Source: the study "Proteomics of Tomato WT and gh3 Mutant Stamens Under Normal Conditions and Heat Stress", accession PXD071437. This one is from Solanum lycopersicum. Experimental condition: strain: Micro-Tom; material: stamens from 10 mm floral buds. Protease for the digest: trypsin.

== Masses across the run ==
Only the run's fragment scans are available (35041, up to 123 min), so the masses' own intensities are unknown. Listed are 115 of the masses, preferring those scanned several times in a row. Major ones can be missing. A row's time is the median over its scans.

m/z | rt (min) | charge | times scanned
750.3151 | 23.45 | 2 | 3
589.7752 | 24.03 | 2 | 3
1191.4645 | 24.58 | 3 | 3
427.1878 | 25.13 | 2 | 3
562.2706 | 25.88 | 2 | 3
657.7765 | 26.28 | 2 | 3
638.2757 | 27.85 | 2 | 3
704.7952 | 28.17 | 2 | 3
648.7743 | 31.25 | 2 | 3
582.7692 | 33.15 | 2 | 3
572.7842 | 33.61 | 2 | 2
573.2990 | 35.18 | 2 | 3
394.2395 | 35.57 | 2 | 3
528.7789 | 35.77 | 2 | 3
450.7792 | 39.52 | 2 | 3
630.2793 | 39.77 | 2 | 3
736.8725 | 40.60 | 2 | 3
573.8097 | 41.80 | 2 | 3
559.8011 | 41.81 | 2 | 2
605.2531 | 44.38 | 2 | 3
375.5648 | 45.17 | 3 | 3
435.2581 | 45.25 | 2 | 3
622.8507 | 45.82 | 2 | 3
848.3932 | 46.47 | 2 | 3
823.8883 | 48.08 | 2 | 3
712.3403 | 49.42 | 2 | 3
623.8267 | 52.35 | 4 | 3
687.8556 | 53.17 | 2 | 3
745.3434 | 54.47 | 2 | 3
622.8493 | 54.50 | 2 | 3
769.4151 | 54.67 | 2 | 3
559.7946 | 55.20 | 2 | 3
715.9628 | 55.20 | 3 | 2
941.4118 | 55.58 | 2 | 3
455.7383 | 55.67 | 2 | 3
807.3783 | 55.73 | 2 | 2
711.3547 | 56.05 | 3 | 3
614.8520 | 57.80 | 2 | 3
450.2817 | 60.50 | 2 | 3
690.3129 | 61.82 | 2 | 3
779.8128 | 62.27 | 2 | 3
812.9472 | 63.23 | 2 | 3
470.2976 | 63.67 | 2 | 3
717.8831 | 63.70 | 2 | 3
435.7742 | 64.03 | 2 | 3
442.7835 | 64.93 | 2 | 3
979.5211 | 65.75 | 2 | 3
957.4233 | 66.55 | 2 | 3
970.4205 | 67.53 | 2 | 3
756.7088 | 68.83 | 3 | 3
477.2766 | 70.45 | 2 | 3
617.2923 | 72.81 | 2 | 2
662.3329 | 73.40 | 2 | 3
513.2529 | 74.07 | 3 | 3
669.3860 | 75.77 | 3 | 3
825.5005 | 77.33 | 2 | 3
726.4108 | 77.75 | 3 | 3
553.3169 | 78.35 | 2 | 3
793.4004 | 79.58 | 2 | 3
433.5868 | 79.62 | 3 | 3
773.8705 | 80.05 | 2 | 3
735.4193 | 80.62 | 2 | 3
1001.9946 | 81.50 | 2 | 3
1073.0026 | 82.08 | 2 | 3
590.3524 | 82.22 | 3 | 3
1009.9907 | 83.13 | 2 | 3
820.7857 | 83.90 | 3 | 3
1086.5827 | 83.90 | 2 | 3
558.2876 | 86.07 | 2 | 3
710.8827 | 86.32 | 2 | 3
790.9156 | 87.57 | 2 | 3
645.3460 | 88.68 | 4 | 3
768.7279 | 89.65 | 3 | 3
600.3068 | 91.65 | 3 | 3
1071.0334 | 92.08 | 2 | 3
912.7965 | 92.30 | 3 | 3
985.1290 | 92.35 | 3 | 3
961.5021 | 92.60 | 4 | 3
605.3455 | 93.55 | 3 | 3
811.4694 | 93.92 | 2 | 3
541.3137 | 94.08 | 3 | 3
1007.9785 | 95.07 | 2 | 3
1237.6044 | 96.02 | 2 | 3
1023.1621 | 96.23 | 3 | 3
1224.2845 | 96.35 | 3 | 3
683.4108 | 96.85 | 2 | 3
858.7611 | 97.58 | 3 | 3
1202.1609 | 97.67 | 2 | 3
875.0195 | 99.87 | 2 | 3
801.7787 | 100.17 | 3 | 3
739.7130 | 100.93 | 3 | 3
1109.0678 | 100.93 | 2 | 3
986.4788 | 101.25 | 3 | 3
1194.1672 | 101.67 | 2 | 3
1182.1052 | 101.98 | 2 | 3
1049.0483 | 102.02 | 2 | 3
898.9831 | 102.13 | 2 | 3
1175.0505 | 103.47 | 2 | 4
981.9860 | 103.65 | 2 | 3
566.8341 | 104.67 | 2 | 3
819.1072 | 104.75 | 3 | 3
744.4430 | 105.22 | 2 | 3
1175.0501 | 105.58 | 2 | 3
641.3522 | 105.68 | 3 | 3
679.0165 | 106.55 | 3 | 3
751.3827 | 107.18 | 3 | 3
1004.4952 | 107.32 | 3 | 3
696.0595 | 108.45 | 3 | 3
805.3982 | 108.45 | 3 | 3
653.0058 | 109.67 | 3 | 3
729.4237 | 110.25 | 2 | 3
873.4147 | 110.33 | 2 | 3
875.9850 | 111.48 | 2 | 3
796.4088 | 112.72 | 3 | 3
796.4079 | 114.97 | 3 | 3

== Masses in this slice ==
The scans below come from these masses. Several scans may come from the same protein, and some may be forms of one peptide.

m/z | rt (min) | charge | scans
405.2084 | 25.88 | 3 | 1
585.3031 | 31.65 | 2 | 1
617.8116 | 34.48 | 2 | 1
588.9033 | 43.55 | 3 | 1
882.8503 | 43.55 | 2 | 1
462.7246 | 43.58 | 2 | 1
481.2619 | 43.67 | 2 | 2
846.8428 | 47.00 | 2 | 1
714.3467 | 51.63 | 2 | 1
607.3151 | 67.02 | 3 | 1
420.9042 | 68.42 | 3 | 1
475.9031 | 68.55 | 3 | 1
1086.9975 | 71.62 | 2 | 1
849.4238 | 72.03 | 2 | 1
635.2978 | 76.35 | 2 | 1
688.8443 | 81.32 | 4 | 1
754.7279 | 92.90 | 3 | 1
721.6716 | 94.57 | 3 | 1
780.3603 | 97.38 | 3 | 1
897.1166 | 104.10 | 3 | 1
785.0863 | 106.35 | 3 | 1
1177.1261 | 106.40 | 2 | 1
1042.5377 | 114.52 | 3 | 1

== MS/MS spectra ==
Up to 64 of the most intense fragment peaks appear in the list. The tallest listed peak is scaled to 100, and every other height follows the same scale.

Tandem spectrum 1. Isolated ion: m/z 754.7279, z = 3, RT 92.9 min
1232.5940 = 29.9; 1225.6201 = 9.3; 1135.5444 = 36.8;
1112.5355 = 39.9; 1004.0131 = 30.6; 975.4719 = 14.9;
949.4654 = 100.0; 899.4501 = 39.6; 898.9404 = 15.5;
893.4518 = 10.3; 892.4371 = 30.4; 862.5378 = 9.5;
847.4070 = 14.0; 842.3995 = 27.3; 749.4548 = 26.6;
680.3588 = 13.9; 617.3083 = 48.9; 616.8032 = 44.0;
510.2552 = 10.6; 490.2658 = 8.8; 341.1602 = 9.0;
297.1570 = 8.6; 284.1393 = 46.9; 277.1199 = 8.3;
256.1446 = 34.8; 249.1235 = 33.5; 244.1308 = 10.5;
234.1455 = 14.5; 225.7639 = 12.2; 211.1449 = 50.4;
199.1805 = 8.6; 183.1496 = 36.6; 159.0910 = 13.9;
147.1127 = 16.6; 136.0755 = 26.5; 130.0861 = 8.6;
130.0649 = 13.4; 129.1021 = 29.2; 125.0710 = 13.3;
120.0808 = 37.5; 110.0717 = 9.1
Fragment annotation: y(7)+ (847.4070) | y(8)+ +Q (975.4719) | y(9)+ +H (1112.5355) | y(10)+ +I (1225.6201) | y(14)++ (842.3995) | y(15)++ +L (898.9404) | y(17)++ +PL (1004.0131) | b(2)-H2O+ (125.0710) | immonium H (110.0717)
Top candidate: AALPLLSDQQIHQMMEAPLR
ID confidence: probable, 90%

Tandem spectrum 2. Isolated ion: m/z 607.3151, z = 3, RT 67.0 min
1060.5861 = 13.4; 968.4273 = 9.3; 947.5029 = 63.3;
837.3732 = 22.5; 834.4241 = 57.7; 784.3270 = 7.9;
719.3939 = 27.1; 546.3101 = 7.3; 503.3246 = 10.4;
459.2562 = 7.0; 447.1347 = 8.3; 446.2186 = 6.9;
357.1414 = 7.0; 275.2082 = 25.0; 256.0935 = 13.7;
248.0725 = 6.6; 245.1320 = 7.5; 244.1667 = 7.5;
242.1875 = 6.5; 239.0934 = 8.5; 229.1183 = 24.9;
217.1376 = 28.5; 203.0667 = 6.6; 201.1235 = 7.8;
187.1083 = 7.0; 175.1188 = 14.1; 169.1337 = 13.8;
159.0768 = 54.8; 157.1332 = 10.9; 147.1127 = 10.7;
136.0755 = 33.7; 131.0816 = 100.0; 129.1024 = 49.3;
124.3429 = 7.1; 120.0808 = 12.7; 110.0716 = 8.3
Fragment annotation: y(1)+ +K (147.1127) | y(2)+ +K (275.2082) | y(4)+ +DI (503.3246) | y(6)+ +TD (719.3939) | y(7)+ +D (834.4241) | y(8)+ +L (947.5029) | y(9)+ +L (1060.5861) | b(2)+ +SA (159.0768) | y(1)-H2O+ (129.1024) | a(2)+ (131.0816) | a(3)+ (244.1667) | internal LD-CO (201.1235) | internal DS (203.0667) | internal LD (229.1183) | internal IK (242.1875) | internal DTDD (447.1347)
Top candidate: SALDSATNLLDTDDIKK
ID confidence: secure, 99%

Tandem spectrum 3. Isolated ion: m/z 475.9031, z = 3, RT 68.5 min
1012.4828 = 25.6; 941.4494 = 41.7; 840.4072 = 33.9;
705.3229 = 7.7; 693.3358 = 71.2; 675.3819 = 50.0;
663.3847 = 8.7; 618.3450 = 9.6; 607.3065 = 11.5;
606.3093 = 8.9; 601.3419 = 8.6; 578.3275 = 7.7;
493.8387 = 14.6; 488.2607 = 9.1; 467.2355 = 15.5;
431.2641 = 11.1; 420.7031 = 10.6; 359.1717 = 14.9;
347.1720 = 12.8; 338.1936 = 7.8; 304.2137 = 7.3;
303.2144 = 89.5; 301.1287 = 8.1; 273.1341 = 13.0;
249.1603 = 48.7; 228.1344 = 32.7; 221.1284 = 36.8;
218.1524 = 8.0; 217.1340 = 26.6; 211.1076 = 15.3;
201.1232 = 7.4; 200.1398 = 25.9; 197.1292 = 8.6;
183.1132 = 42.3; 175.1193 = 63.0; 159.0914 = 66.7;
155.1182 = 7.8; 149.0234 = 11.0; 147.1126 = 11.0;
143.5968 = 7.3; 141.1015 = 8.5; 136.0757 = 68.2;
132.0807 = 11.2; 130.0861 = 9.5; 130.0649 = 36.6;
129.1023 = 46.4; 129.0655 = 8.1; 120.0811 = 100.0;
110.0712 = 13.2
Fragment annotation: y(1)+ +R (175.1193) | y(2)+ +K (303.2144) | y(5)+ +MGD (606.3093) | y(6)+ +S (693.3358) | y(6)++ (347.1720) | y(7)+ +F (840.4072) | y(7)++ (420.7031) | y(8)+ +T (941.4494) | y(9)+ +A (1012.4828) | b(2)+ +LN (228.1344) | y(2)-NH3++ (143.5968) | b(2)-NH3+ (211.1076) | b(4)-H2O+ (467.2355) | a(2)+ (200.1398) | internal NW-CO (273.1341) | internal NW (301.1287) | internal WAT (359.1717) | immonium F (120.0811) | immonium W (159.0914)
Top candidate: LNWATFSMGDKR
ID confidence: secure, 99%

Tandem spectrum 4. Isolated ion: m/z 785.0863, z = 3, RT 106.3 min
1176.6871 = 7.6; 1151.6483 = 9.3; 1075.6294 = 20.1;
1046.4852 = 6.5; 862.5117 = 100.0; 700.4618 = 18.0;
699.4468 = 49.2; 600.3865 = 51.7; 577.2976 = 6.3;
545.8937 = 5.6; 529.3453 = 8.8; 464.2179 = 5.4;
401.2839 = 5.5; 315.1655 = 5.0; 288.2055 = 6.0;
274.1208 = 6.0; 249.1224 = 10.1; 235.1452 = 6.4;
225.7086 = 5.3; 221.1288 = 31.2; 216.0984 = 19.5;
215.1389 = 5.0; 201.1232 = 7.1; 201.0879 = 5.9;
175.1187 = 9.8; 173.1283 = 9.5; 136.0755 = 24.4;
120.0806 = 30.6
Fragment annotation: y(1)+ +R (175.1187) | y(2)+ +L (288.2055) | y(3)+ +L (401.2839) | y(4)+ +Q (529.3453) | y(5)+ +A (600.3865) | y(6)+ +V (699.4468) | y(7)+ +Y (862.5117) | y(9)+ +NV (1075.6294) | y(10)+ +T (1176.6871) | b(2)+ +TF (249.1224) | b(4)+ +SQ (464.2179) | b(5)+ +I (577.2976) | b(10)-H2O+ (1046.4852) | a(2)+ (221.1288) | internal AE (201.0879) | internal LT (215.1389) | internal SQ (216.0984) | internal TNV (315.1655) | immonium F (120.0806) | immonium Y (136.0755)
Top candidate: TFSQIAEETGLTNVYVAQLLR
ID confidence: secure, 99%

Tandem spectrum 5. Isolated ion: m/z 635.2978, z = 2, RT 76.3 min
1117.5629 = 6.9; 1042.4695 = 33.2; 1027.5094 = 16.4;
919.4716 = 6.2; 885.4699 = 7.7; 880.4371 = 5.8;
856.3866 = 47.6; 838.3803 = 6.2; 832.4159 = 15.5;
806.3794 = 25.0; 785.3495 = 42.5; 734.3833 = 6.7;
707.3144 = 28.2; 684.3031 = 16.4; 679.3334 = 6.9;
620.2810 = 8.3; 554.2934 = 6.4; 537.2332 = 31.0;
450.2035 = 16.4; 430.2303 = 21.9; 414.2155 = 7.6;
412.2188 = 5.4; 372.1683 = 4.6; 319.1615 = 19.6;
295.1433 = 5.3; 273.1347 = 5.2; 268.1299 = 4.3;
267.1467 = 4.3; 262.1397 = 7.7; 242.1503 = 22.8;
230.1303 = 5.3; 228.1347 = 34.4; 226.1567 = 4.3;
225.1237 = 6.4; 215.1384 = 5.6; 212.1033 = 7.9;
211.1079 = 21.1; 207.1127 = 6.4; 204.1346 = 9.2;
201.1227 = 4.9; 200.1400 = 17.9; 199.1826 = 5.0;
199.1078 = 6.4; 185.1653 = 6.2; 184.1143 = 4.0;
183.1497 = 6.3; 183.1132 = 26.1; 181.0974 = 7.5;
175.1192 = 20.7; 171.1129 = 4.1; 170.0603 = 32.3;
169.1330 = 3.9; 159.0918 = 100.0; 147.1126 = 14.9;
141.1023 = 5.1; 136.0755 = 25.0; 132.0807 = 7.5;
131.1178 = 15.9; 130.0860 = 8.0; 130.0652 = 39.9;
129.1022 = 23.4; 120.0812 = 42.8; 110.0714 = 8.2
Relative to scan 3, the neutral mass is about 156.11 Da lighter. Shared peaks include that scan's b(2)+. Moved by the same mass: scan 3's y(2)+ to 147.1126 (y(1)+ here), y(5)+ to 450.2035 (y(4)+ here), y(6)+ to 537.2332 (y(5)+ here), y(7)+ to 684.3031 (y(6)+ here), y(8)+ to 785.3495 (y(7)+ here).
Fragment annotation: y(1)+ +K (147.1126) | y(2)+ +D (262.1397) | y(3)+ +G (319.1615) | y(4)+ +M (450.2035) | y(5)+ +S (537.2332) | y(6)+ +F (684.3031) | y(7)+ +T (785.3495) | y(8)+ +A (856.3866) | y(9)+ +W (1042.4695) | b(2)+ +LN (228.1347) | b(3)+ +W (414.2155) | y(1)-H2O+ (129.1022) | y(1)-NH3+ (130.0860) | y(8)-H2O+ (838.3803) | b(2)-NH3+ (211.1079) | a(2)+ (200.1400) | internal NWA (372.1683) | immonium F (120.0812) | immonium W (159.0918)
Top candidate: LNWATFSMGDK
ID confidence: secure, 99%

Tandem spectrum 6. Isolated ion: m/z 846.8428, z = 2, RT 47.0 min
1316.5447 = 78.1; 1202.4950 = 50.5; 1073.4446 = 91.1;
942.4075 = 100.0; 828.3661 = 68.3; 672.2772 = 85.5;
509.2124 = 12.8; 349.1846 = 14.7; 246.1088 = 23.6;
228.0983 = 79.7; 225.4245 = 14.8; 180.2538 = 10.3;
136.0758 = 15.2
Fragment annotation: y(3)+ +SSR (349.1846) | y(4)+ +C[+57.0215] (509.2124) | y(5)+ +Y (672.2772) | y(7)+ +GV (828.3661) | y(8)+ +N (942.4075) | y(9)+ +M (1073.4446) | y(10)+ +E (1202.4950) | y(11)+ +N (1316.5447) | b(3)+ +SSA (246.1088) | b(3)-H2O+ (228.0983) | immonium Y (136.0758)
Top candidate: SSAMNEMNGVYC[+57.0215]SSR
ID confidence: secure, 99%

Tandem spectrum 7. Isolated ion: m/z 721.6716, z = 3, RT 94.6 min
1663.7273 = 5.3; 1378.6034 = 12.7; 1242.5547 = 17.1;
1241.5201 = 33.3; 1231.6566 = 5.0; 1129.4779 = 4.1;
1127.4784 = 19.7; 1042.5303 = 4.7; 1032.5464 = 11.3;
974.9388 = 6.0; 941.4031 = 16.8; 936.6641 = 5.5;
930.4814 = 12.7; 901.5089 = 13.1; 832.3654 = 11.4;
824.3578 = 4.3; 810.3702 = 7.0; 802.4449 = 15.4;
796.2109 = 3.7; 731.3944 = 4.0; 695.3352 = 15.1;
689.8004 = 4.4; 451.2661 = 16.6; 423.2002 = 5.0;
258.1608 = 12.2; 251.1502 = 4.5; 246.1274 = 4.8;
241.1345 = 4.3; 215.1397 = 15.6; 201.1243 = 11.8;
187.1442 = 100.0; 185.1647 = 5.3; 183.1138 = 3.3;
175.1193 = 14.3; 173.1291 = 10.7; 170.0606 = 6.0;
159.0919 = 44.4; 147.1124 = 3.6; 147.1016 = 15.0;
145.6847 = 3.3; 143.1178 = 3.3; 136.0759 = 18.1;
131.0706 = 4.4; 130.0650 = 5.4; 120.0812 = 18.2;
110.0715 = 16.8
Fragment annotation: y(1)+ +R (175.1193) | y(3)+ +YL (451.2661) | y(5)+ +ED (695.3352) | y(6)+ +D (810.3702) | y(7)+ +M (941.4031) | y(8)+ +W (1127.4784) | y(9)+ +N (1241.5201) | y(10)+ +H (1378.6034) | y(10)++ (689.8004) | y(13)+ +GDL (1663.7273) | y(13)++ (832.3654) | y(15)++ +WV (974.9388) | b(2)+ +TI (215.1397) | a(2)+ (187.1442) | internal LH (251.1502) | internal GDLH (423.2002) | immonium H (110.0715) | immonium Y (136.0759) | immonium W (159.0919)
Top candidate: TIWVGDLHNWMDEDYLR
ID confidence: secure, 99%

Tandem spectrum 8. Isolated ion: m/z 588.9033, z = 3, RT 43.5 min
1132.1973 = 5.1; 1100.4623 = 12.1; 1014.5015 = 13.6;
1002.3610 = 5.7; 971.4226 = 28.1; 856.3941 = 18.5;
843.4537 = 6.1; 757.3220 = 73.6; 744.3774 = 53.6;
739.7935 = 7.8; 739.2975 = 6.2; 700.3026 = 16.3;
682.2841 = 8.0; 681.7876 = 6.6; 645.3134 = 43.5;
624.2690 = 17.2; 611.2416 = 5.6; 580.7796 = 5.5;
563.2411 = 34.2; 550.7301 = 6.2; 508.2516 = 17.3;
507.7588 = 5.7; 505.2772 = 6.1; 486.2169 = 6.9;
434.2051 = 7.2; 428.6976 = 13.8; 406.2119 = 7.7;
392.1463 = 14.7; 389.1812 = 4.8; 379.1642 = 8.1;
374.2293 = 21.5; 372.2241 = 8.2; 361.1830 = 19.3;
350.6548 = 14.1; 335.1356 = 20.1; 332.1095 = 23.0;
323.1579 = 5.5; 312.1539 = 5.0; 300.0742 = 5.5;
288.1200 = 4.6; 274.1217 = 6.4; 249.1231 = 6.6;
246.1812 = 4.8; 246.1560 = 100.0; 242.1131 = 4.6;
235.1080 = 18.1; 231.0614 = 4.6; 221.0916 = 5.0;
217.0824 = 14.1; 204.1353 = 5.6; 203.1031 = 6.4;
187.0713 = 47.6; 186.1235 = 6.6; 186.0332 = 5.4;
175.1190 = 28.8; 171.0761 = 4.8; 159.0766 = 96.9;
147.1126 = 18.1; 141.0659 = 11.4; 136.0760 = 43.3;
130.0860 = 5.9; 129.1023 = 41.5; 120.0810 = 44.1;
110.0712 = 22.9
Fragment annotation: y(1)+ +R (175.1190) | y(2)+ +A (246.1560) | y(3)+ +D (361.1830) | y(5)+ +SD (563.2411) | y(6)+ +H (700.3026) | y(6)++ (350.6548) | y(7)+ +G (757.3220) | y(7)++ (379.1642) | y(8)+ +V (856.3941) | y(8)++ (428.6976) | y(9)+ +D (971.4226) | y(9)++ (486.2169) | y(10)+ +E (1100.4623) | y(10)++ (550.7301) | y(11)++ +F (624.2690) | y(12)++ +D (681.7876) | y(13)++ +D (739.2975) | b(2)+ +DA (187.0713) | b(3)+ +T (288.1200) | y(6)-H2O+ (682.2841) | a(2)+ (159.0766) | internal TD (217.0824) | internal DD (231.0614) | internal TDD (332.1095) | internal DFE (392.1463) | immonium H (110.0712) | immonium F (120.0810) | y(13)++ M+1 (739.7935)
Top candidate: DATDDFEDVGHSDDAR
ID confidence: secure, 99%

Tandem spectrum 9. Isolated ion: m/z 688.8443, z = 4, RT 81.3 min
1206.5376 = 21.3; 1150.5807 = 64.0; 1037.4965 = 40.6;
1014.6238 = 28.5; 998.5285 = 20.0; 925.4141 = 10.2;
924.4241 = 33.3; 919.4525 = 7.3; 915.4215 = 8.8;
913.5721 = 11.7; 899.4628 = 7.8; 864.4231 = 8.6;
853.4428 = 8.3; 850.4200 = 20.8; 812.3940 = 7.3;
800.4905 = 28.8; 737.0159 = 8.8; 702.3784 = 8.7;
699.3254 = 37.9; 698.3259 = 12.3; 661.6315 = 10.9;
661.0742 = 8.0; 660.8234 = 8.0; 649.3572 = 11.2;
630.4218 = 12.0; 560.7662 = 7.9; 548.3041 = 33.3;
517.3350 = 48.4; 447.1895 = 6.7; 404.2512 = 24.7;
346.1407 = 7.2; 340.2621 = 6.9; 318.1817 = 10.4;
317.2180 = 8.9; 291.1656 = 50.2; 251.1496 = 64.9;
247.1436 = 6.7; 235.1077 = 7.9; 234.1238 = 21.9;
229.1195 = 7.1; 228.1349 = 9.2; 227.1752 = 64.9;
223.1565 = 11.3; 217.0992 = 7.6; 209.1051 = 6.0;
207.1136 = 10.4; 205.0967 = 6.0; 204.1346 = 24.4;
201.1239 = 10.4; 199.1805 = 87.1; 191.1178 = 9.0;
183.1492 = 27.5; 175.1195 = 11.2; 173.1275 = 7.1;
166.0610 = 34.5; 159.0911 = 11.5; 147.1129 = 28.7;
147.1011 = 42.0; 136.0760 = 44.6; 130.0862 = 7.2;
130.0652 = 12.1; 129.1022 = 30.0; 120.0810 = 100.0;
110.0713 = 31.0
Fragment annotation: y(1)+ +K (147.1129) | y(2)+ +G (204.1346) | y(3)+ +S (291.1656) | y(4)+ +I (404.2512) | y(5)+ +L (517.3350) | y(6)+ +L (630.4218) | y(14)++ (850.4200) | b(2)+ +LH (251.1496) | b(6)+ (698.3259) | y(1)-H2O+ (129.1022) | y(1)-NH3+ (130.0862) | a(2)+ (223.1565) | immonium H (110.0713) | immonium F (120.0810) | immonium W (159.0911)
Top candidate: LHAFNDLLEHNNKDDC[+57.0215]WLLISGK
ID confidence: probable, 90%
Probably mixed in: IILLDC[+57.0215]PLEYK [z=2] - b(2)+ (227.1752) | b(3)+ (340.2621) | y(5)+ (649.3572) | y(8)+ (1037.4965) | y(9)+ (1150.5807)

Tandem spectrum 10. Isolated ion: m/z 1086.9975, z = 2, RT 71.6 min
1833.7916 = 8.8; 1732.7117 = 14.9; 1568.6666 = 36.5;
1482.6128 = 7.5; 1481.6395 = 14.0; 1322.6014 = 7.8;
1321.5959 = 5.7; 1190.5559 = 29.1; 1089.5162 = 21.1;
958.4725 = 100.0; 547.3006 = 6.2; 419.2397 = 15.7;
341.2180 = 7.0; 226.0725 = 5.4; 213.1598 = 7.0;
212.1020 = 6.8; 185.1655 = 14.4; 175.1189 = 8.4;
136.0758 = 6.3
Fragment annotation: y(1)+ +R (175.1189) | y(3)+ +PF (419.2397) | y(4)+ +Q (547.3006) | y(8)+ (958.4725) | y(9)+ +M (1089.5162) | y(10)+ +T (1190.5559) | y(11)+ +M (1321.5959) | y(12)+ +C[+57.0215] (1481.6395) | y(13)+ +S (1568.6666) | b(2)+ +VL (213.1598) | b(3)+ +Q (341.2180) | b(16)-H2O+ (1833.7916) | a(2)+ (185.1655) | internal PN (212.1020) | immonium Y (136.0758) | y(11)+ M+1 (1322.6014)
Top candidate: VLQTYSC[+57.0215]MTMPNAEQPFR
ID confidence: secure, 99%

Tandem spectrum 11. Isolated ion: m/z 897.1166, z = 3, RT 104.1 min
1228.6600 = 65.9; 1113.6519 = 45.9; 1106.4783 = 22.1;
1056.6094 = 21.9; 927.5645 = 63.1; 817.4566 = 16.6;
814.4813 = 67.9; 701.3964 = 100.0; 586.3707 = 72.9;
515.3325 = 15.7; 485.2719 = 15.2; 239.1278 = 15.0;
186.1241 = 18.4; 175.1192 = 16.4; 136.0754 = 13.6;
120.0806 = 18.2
Fragment annotation: y(1)+ +R (175.1192) | y(4)+ +LVQ (515.3325) | y(5)+ +A (586.3707) | y(6)+ +D (701.3964) | y(7)+ +I (814.4813) | y(8)+ +L (927.5645) | y(9)+ +E (1056.6094) | y(11)+ +DG (1228.6600) | b(2)+ +GK (186.1241) | b(5)+ +DAI (485.2719) | b(11)+ (1106.4783)
Top candidate: GKDAISSC[+57.0215]SEALELDGELIDALVQR
ID confidence: probable, 90%

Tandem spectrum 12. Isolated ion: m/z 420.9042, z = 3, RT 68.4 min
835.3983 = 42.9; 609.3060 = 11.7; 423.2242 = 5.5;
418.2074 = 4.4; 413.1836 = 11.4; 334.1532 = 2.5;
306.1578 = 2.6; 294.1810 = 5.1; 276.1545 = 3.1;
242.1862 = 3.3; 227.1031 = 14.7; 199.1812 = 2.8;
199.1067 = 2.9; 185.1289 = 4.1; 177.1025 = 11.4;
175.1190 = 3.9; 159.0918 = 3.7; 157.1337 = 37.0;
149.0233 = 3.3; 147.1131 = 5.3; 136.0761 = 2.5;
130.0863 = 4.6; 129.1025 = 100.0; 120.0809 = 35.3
Fragment annotation: y(1)+ +K (147.1131) | y(2)+ +E (276.1545) | y(3)+ +F (423.2242) | y(4)+ +W (609.3060) | y(6)+ +PE (835.3983) | y(6)++ (418.2074) | b(2)+ +AL (185.1289) | y(1)-H2O+ (129.1025) | y(1)-NH3+ (130.0863) | a(2)+ (157.1337) | internal PE-CO (199.1067) | internal PE (227.1031) | internal LK (242.1862) | internal WF-CO (306.1578) | internal WF (334.1532) | internal PEW (413.1836) | immonium F (120.0809) | immonium W (159.0918)
Top candidate: ALLKPEWFEK
ID confidence: secure, 99%

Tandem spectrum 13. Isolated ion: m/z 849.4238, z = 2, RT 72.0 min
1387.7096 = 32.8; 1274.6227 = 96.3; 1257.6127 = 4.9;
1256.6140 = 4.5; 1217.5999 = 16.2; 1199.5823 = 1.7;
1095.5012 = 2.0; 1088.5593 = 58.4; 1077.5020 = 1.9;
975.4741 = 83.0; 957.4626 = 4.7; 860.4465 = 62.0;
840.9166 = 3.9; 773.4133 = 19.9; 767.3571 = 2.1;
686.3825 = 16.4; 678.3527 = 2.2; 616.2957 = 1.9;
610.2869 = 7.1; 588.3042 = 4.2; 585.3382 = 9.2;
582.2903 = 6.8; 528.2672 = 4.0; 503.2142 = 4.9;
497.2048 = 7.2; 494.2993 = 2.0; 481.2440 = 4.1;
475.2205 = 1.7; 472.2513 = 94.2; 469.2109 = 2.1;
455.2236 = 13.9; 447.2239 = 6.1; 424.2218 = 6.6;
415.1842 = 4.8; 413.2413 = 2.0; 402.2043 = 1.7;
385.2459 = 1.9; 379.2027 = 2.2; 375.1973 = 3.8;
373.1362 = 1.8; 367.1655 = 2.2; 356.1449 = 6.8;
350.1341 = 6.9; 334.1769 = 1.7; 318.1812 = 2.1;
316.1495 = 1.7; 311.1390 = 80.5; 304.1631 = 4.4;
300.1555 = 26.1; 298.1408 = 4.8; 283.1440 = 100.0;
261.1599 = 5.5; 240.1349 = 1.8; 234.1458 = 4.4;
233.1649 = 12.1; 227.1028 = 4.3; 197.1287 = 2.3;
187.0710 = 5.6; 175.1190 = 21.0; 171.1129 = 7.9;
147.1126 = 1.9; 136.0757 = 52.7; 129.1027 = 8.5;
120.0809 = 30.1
Fragment annotation: y(1)+ +R (175.1190) | y(2)+ +E (304.1631) | y(3)+ +A (375.1973) | y(4)+ +P (472.2513) | y(5)+ +I (585.3382) | y(6)+ +T (686.3825) | y(7)+ +S (773.4133) | y(8)+ +S (860.4465) | y(9)+ +D (975.4741) | y(10)+ +I (1088.5593) | y(11)+ +E (1217.5999) | y(12)+ +G (1274.6227) | y(13)+ +I (1387.7096) | b(2)+ +YF (311.1390) | b(3)+ +I (424.2218) | b(4)+ +G (481.2440) | b(5)+ +E (610.2869) | y(4)-NH3+ (455.2236) | y(9)-H2O+ (957.4626) | y(11)-H2O+ (1199.5823) | y(12)-H2O+ (1256.6140) | b(10)-H2O+ (1095.5012) | a(2)+ (283.1440) | a(5)+ (582.2903) | precursor-NH3++ (840.9166) | internal IG (171.1129) | internal GE (187.0710) | internal FI-CO (233.1649) | internal FI (261.1599) | internal PAE (298.1408) | internal IGE (300.1555) | internal IDS (316.1495) | internal FIG (318.1812) | internal IGEI (413.2413) | internal GEID (415.1842) | internal FIGE (447.2239) | immonium F (120.0809) | immonium Y (136.0757) | y(12)-H2O+ M+1 (1257.6127)
Top candidate: YFIGEIDSSTIPAER
ID confidence: secure, 99%

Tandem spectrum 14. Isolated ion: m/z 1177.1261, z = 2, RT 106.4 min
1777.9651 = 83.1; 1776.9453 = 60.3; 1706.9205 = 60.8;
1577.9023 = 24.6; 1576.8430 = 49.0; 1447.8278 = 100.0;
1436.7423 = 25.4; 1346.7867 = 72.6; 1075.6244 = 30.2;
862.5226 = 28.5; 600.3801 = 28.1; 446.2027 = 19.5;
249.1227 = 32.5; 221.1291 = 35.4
The same neutral mass as scan 4, in a different charge state and at about the same time. Shared peaks include that scan's b(2)+, y(5)+, y(7)+ and y(9)+.
Fragment annotation: y(5)+ (600.3801) | y(7)+ +YV (862.5226) | y(9)+ +NV (1075.6244) | y(12)+ +GLT (1346.7867) | y(13)+ +T (1447.8278) | y(14)+ +E (1576.8430) | y(16)+ +AE (1776.9453) | b(2)+ +TF (249.1227) | b(4)-H2O+ (446.2027) | a(2)+ (221.1291)
Top candidate: TFSQIAEETGLTNVYVAQLLR
ID confidence: probable, 90%

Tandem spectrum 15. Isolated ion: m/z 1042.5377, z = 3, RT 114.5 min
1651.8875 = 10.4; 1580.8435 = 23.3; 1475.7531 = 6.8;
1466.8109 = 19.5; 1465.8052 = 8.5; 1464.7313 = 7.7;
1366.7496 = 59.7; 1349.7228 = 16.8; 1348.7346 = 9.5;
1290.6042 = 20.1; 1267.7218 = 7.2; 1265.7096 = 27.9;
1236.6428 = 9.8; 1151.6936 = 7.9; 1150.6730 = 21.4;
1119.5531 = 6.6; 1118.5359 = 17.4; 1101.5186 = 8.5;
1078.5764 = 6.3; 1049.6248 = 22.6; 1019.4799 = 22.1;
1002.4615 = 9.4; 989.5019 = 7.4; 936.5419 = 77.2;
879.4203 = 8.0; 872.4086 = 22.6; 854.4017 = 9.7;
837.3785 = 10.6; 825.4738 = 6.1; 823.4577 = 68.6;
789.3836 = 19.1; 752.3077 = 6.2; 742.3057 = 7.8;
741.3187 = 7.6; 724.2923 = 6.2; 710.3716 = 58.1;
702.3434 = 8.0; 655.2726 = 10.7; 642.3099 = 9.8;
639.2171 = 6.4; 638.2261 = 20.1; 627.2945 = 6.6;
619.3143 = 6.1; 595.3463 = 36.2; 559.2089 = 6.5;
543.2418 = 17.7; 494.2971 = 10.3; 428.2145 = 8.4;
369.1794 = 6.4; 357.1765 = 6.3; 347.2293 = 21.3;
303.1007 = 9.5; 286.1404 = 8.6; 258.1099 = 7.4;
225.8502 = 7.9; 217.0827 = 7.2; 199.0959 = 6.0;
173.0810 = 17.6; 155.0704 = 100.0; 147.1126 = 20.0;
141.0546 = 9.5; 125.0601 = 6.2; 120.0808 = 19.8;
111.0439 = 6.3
Fragment annotation: y(1)+ +K (147.1126) | y(3)+ +SL (347.2293) | y(4)+ +F (494.2971) | y(5)+ +T (595.3463) | y(6)+ +D (710.3716) | y(7)+ +L (823.4577) | y(8)+ +L (936.5419) | y(9)+ +L (1049.6248) | y(10)+ +T (1150.6730) | y(11)+ +D (1265.7096) | y(12)+ +T (1366.7496) | y(13)+ +V (1465.8052) | y(14)+ +D (1580.8435) | y(15)+ +A (1651.8875) | b(6)+ (559.2089) | b(9)+ +LSI (872.4086) | b(10)+ +F (1019.4799) | b(13)+ +VGD (1290.6042) | y(12)-H2O+ (1348.7346) | y(12)-NH3+ (1349.7228) | b(7)-NH3+ (655.2726) | b(8)-H2O+ (741.3187) | b(8)-NH3+ (742.3057) | b(9)-H2O+ (854.4017) | b(10)-NH3+ (1002.4615) | b(11)-NH3+ (1101.5186) | internal TD (217.0827) | internal AAD (258.1099) | internal GDL (286.1404) | internal GDLA (357.1765) | immonium F (120.0808)
Top candidate: ANNGSDLSIFVGDLAADVTDTLLLDTFSLK
ID confidence: secure, 99%

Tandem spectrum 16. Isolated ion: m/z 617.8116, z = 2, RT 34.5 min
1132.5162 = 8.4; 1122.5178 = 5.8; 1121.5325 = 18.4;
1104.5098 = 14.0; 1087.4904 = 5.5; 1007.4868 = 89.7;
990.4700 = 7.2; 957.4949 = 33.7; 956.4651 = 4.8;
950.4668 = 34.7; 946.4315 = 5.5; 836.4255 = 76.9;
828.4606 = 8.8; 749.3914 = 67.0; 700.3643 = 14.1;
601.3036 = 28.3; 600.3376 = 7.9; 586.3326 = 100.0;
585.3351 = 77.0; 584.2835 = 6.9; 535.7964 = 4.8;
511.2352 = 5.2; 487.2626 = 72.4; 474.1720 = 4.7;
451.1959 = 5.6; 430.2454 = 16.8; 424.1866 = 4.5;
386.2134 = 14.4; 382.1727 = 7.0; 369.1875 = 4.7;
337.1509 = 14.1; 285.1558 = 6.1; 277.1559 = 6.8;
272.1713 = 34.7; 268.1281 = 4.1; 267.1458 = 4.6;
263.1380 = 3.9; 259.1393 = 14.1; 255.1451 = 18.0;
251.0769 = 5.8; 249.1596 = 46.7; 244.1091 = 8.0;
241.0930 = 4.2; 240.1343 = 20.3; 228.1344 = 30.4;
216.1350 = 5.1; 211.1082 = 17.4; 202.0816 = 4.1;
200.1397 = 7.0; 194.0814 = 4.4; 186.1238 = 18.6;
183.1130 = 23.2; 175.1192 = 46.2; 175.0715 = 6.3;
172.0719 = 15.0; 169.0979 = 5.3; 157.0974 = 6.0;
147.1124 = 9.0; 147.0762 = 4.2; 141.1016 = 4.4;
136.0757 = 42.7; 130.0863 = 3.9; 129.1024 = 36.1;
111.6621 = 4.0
Fragment annotation: y(1)+ +R (175.1192) | y(2)+ +P (272.1713) | y(3)+ +N (386.2134) | y(4)+ +T (487.2626) | y(5)+ +V (586.3326) | y(6)+ +Y (749.3914) | y(7)+ +S (836.4255) | y(8)+ +N (950.4668) | y(9)+ +G (1007.4868) | y(10)+ +N (1121.5325) | b(2)+ +LN (228.1344) | b(3)+ +G (285.1558) | y(2)-NH3+ (255.1451) | y(3)-NH3+ (369.1875) | y(9)-NH3+ (990.4700) | y(10)-NH3+ (1104.5098) | b(2)-NH3+ (211.1082) | b(3)-H2O+ (267.1458) | b(3)-NH3+ (268.1281) | b(4)-NH3+ (382.1727) | b(9)-NH3+ (946.4315) | a(2)+ (200.1397) | internal NG (172.0719) | internal NS (202.0816) | internal YV (263.1380) | immonium Y (136.0757)
Top candidate: LNGNSYVTNPR
ID confidence: secure, 99%

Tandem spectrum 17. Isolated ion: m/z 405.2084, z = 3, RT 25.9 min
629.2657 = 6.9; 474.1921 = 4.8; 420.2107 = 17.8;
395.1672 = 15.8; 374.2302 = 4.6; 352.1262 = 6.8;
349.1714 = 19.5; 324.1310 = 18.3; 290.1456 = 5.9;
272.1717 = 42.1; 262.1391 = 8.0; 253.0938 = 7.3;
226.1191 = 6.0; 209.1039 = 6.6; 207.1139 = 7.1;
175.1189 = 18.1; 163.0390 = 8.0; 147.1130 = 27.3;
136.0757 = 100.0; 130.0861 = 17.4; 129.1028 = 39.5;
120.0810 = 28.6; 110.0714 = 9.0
Fragment annotation: -
Top candidate: unknown
Seems to contain ions of: AHDAYAYASDK [z=3] - y(1)+ (147.1130) | b(2)+ (209.1039) | y(2)+ (262.1391) | b(3)+ (324.1310) | y(3)+ (349.1714) | b(4)+ (395.1672) | y(4)+ (420.2107) | b(6)+ (629.2657)

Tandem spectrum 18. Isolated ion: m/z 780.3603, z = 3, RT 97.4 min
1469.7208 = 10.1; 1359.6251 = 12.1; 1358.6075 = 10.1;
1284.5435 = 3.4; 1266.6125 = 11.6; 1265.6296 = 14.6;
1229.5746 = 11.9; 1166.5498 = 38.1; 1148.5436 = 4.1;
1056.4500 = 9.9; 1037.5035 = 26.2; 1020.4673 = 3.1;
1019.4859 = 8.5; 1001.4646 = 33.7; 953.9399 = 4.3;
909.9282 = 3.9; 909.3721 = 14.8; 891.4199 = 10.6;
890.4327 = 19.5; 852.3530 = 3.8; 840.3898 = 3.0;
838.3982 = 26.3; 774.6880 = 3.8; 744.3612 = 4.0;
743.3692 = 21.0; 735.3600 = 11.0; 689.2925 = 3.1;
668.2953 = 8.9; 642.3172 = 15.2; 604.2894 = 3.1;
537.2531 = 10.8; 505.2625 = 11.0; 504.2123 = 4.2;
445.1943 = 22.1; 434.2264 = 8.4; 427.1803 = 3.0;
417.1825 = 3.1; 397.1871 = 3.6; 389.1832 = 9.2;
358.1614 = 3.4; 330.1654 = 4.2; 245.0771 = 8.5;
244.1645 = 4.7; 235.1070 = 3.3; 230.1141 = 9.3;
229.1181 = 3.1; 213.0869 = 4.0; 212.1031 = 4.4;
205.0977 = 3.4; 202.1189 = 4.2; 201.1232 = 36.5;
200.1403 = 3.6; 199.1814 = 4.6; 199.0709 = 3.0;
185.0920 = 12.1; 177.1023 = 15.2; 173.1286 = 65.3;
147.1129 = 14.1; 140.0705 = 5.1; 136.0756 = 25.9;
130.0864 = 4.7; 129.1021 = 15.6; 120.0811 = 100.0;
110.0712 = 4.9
Fragment annotation: y(1)+ +K (147.1129) | y(4)+ +SAE (434.2264) | y(5)+ +A (505.2625) | y(6)+ +H (642.3172) | y(7)+ +T (743.3692) | y(8)+ +F (890.4327) | y(9)+ +F (1037.5035) | y(10)+ +E (1166.5498) | y(11)+ +V (1265.6296) | y(13)+ +GF (1469.7208) | y(13)++ (735.3600) | y(16)++ +EGY (909.9282) | b(2)+ +QT (230.1141) | y(1)-H2O+ (129.1021) | y(1)-NH3+ (130.0864) | y(3)-NH3+ (330.1654) | y(9)-H2O+ (1019.4859) | y(9)-NH3+ (1020.4673) | y(10)-H2O+ (1148.5436) | b(2)-H2O+ (212.1031) | b(2)-NH3+ (213.0869) | b(4)-NH3+ (417.1825) | b(5)-NH3+ (504.2123) | b(7)-H2O+ (689.2925) | b(8)-H2O+ (852.3530) | b(9)-H2O+ (909.3721) | b(10)-H2O+ (1056.4500) | b(12)-H2O+ (1284.5435) | a(2)+ (202.1189) | precursor-NH3+++ (774.6880) | internal GF-CO (177.1023) | internal VE-CO (201.1232) | internal GF (205.0977) | internal VE (229.1181) | internal FS (235.1070) | internal THAS (397.1871) | immonium H (110.0712) | immonium F (120.0811) | immonium Y (136.0756)
Top candidate: QTGFSEGYGFVEFFTHASAEK
ID confidence: secure, 99%

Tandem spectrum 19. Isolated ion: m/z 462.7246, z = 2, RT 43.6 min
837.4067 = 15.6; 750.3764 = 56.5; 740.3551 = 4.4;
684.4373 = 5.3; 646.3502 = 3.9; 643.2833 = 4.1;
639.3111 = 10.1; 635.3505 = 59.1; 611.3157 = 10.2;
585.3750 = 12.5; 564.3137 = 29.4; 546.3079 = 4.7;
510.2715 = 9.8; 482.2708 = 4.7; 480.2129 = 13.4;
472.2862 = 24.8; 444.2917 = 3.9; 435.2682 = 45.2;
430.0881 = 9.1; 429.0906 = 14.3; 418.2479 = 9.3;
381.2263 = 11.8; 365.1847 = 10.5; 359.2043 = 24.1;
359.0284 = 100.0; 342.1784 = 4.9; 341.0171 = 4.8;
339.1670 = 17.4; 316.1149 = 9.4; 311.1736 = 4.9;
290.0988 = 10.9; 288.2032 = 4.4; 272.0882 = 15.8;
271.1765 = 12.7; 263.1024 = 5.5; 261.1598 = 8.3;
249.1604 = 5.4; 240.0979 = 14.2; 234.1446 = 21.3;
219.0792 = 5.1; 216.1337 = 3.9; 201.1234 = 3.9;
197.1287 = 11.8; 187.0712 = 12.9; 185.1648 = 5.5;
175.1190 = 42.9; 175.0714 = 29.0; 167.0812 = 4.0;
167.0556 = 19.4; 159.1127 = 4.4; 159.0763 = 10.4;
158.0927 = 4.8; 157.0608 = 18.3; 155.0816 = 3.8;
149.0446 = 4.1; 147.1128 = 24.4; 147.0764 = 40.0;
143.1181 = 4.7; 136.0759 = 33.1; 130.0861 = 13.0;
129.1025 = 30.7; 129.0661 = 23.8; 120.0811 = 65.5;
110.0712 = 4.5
Fragment annotation: y(1)+ +R (175.1190) | y(2)+ +L (288.2032) | y(3)+ +F (435.2682) | y(4)+ +E (564.3137) | y(5)+ +A (635.3505) | y(6)+ +D (750.3764) | y(7)+ +S (837.4067) | b(2)+ +SS (175.0714) | b(3)+ +D (290.0988) | y(1)-NH3+ (158.0927) | y(2)-NH3+ (271.1765) | y(3)-NH3+ (418.2479) | y(4)-H2O+ (546.3079) | b(2)-H2O+ (157.0608) | b(3)-H2O+ (272.0882) | a(2)+ (147.0764) | internal DA-CO (159.0763) | internal DA (187.0712) | internal FL (261.1598) | internal DAE (316.1149) | immonium F (120.0811)
Top candidate: SSDAEFLR
ID confidence: secure, 99%

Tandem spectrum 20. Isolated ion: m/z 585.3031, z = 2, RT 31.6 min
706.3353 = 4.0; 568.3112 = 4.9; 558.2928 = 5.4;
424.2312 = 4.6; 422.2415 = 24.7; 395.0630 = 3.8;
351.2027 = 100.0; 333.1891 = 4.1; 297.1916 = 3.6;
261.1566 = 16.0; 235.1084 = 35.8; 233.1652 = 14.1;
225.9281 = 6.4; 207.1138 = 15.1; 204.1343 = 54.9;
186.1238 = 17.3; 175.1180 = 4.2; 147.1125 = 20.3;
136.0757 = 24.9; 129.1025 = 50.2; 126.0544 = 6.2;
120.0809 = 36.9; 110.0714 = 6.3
Fragment annotation: y(1)+ +K (147.1125) | y(2)+ +G (204.1343) | y(3)+ +F (351.2027) | y(1)-H2O+ (129.1025) | y(2)-H2O+ (186.1238) | internal FS-CO (207.1138) | internal FS (235.1084) | immonium F (120.0809)
Top candidate: KDQGFSGVFGK
ID confidence: favoured, 65%

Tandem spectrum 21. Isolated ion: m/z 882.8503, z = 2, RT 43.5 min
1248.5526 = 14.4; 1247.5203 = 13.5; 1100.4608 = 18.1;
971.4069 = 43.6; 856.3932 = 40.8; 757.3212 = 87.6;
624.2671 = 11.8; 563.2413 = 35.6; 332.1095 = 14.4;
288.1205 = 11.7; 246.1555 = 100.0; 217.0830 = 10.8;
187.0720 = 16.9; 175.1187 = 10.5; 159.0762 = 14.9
The same neutral mass as scan 8, in a different charge state and at about the same time. Recurring here: scan 8's y(1)+, y(2)+, y(5)+, y(7)+, y(8)+, y(9)+, y(10)+ and y(11)++.
Fragment annotation: y(1)+ +R (175.1187) | y(2)+ +A (246.1555) | y(5)+ +SDD (563.2413) | y(7)+ +GH (757.3212) | y(8)+ +V (856.3932) | y(9)+ +D (971.4069) | y(10)+ +E (1100.4608) | y(11)+ +F (1247.5203) | y(11)++ (624.2671) | b(2)+ +DA (187.0720) | b(3)+ +T (288.1205) | a(2)+ (159.0762) | internal TD (217.0830) | internal TDD (332.1095)
Top candidate: DATDDFEDVGHSDDAR
ID confidence: secure, 99%

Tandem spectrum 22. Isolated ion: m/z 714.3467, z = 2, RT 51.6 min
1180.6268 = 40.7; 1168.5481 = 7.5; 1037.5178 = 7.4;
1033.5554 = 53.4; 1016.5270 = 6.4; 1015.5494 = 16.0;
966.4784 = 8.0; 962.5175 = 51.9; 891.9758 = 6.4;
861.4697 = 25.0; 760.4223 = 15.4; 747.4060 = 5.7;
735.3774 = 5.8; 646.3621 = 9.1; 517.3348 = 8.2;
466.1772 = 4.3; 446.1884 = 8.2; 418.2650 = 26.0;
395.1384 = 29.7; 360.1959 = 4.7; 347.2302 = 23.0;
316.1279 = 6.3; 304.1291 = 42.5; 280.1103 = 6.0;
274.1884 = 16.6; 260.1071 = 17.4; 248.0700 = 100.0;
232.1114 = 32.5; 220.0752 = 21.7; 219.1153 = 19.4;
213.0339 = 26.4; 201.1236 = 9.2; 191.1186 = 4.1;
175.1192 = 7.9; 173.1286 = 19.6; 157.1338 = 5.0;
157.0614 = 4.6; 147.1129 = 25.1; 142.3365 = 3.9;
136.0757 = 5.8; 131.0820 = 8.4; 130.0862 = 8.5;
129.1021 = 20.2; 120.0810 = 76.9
Fragment annotation: y(1)+ +K (147.1129) | y(3)+ +SI (347.2302) | y(4)+ +A (418.2650) | y(5)+ +V (517.3348) | y(7)+ +NE (760.4223) | y(8)+ +T (861.4697) | y(9)+ +T (962.5175) | y(10)+ +A (1033.5554) | y(11)+ +F (1180.6268) | b(2)+ +SC[+57.0215] (248.0700) | b(3)+ +F (395.1384) | b(4)+ +A (466.1772) | y(1)-H2O+ (129.1021) | y(1)-NH3+ (130.0862) | y(10)-H2O+ (1015.5494) | y(10)-NH3+ (1016.5270) | a(2)+ (220.0752) | internal SI-CO (173.1286) | internal FA-CO (191.1186) | internal SI (201.1236) | internal FA (219.1153) | internal TTNE (446.1884) | immonium F (120.0810)
Top candidate: SC[+57.0215]FATTNEVASIK
ID confidence: secure, 99%

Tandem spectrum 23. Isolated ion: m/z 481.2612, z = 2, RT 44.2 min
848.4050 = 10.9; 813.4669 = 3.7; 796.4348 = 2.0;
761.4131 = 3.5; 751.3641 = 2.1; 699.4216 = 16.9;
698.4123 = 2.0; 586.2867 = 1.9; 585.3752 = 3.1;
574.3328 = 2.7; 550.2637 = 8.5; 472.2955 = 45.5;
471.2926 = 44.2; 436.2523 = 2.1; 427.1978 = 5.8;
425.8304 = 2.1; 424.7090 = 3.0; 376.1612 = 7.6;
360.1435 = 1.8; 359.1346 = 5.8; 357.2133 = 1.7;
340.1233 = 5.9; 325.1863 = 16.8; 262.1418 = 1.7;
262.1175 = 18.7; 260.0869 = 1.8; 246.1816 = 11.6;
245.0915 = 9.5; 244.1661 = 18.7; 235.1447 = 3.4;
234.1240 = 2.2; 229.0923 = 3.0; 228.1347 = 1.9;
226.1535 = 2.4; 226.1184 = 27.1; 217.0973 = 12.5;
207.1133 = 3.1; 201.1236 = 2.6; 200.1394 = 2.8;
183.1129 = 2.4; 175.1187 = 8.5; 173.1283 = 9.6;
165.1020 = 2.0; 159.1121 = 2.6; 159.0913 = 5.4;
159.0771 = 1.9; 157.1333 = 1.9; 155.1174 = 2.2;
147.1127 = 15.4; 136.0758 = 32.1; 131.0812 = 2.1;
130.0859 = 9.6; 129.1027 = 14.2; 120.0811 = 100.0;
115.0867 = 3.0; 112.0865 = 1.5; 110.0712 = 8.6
Fragment annotation: -
Top candidate: none found

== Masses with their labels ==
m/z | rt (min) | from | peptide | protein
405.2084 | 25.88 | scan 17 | unknown | -
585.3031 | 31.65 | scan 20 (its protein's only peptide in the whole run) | KDQGFSGVFGK (uncertain) | Uncharacterized protein (A0A3Q7GB34), if the peptide is right (rests on one peptide)
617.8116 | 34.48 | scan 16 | LNGNSYVTNPR | Thioredoxin domain-containing protein (A0A3Q7HI59)
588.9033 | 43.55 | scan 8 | DATDDFEDVGHSDDAR | Cytochrome b5 heme-binding domain-containing protein (A0A3Q7ELN5)
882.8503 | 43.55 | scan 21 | DATDDFEDVGHSDDAR | Cytochrome b5 heme-binding domain-containing protein (A0A3Q7ELN5)
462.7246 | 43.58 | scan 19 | SSDAEFLR | Thioredoxin domain-containing protein (A0A3Q7HI59)
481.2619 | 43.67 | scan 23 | unknown | -
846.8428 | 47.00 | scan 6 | SSAMNEMNGVYC[+57.0215]SSR | RRM domain-containing protein (A0A3Q7G6V3)
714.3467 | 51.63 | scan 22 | SC[+57.0215]FATTNEVASIK | RRM domain-containing protein (A0A3Q7G6V3)
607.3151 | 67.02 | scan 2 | SALDSATNLLDTDDIKK | J domain-containing protein (A0A3Q7HW01)
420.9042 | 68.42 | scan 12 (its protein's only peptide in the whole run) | ALLKPEWFEK | SET domain-containing protein (A0A3Q7F5J8) (rests on one peptide)
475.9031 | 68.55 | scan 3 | LNWATFSMGDKR | RRM domain-containing protein (A0A3Q7G6V3)
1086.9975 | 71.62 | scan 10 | VLQTYSC[+57.0215]MTMPNAEQPFR | RRM domain-containing protein (A0A3Q7G6V3)
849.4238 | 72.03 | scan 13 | YFIGEIDSSTIPAER | Cytochrome b5 heme-binding domain-containing protein (A0A3Q7ELN5)
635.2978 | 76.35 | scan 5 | LNWATFSMGDK | RRM domain-containing protein (A0A3Q7G6V3)
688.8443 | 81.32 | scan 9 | LHAFNDLLEHNNKDDC[+57.0215]WLLISGK | Cytochrome b5 heme-binding domain-containing protein (A0A3Q7ELN5)
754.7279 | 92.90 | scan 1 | AALPLLSDQQIHQMMEAPLR | CYN
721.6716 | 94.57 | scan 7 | TIWVGDLHNWMDEDYLR | RRM domain-containing protein (A0A3Q7G6V3)
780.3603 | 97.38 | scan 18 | QTGFSEGYGFVEFFTHASAEK | RRM domain-containing protein (A0A3Q7G6V3)
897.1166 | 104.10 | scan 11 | GKDAISSC[+57.0215]SEALELDGELIDALVQR | J domain-containing protein (A0A3Q7HW01)
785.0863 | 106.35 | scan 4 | TFSQIAEETGLTNVYVAQLLR | CYN
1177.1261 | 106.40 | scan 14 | TFSQIAEETGLTNVYVAQLLR | CYN
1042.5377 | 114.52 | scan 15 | ANNGSDLSIFVGDLAADVTDTLLLDTFSLK | RRM domain-containing protein (A0A3Q7G6V3)

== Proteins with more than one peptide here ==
- Scans 1, 4 and 14: 2 peptides of Cyanate hydratase (CYN, A0A3Q7I962). These scans cover residues 21-41 and 56-75 of its 162 residues.
- Scans 2 and 11: 2 peptides of J domain-containing protein (LOC543872, A0A3Q7HW01). These scans cover residues 133-149 and 300-324 of its 492 residues.
- Scans 3, 5, 6, 7, 10, 15, 18 and 22: 8 peptides of RRM domain-containing protein (A0A3Q7G6V3). These scans cover residues 116-145, 151-231 and 264-278 of its 315 residues.
- Scans 8, 9, 13 and 21: 3 peptides of Cytochrome b5 heme-binding domain-containing protein (LOC101261457, A0A3Q7ELN5). These scans cover residues 4-26, 51-66 and 72-86 of its 132 residues.
- Scans 16 and 19: 2 peptides of Thioredoxin domain-containing protein (LOC101254614, A0A3Q7HI59). These scans cover residues 63-70 and 363-373 of its 481 residues.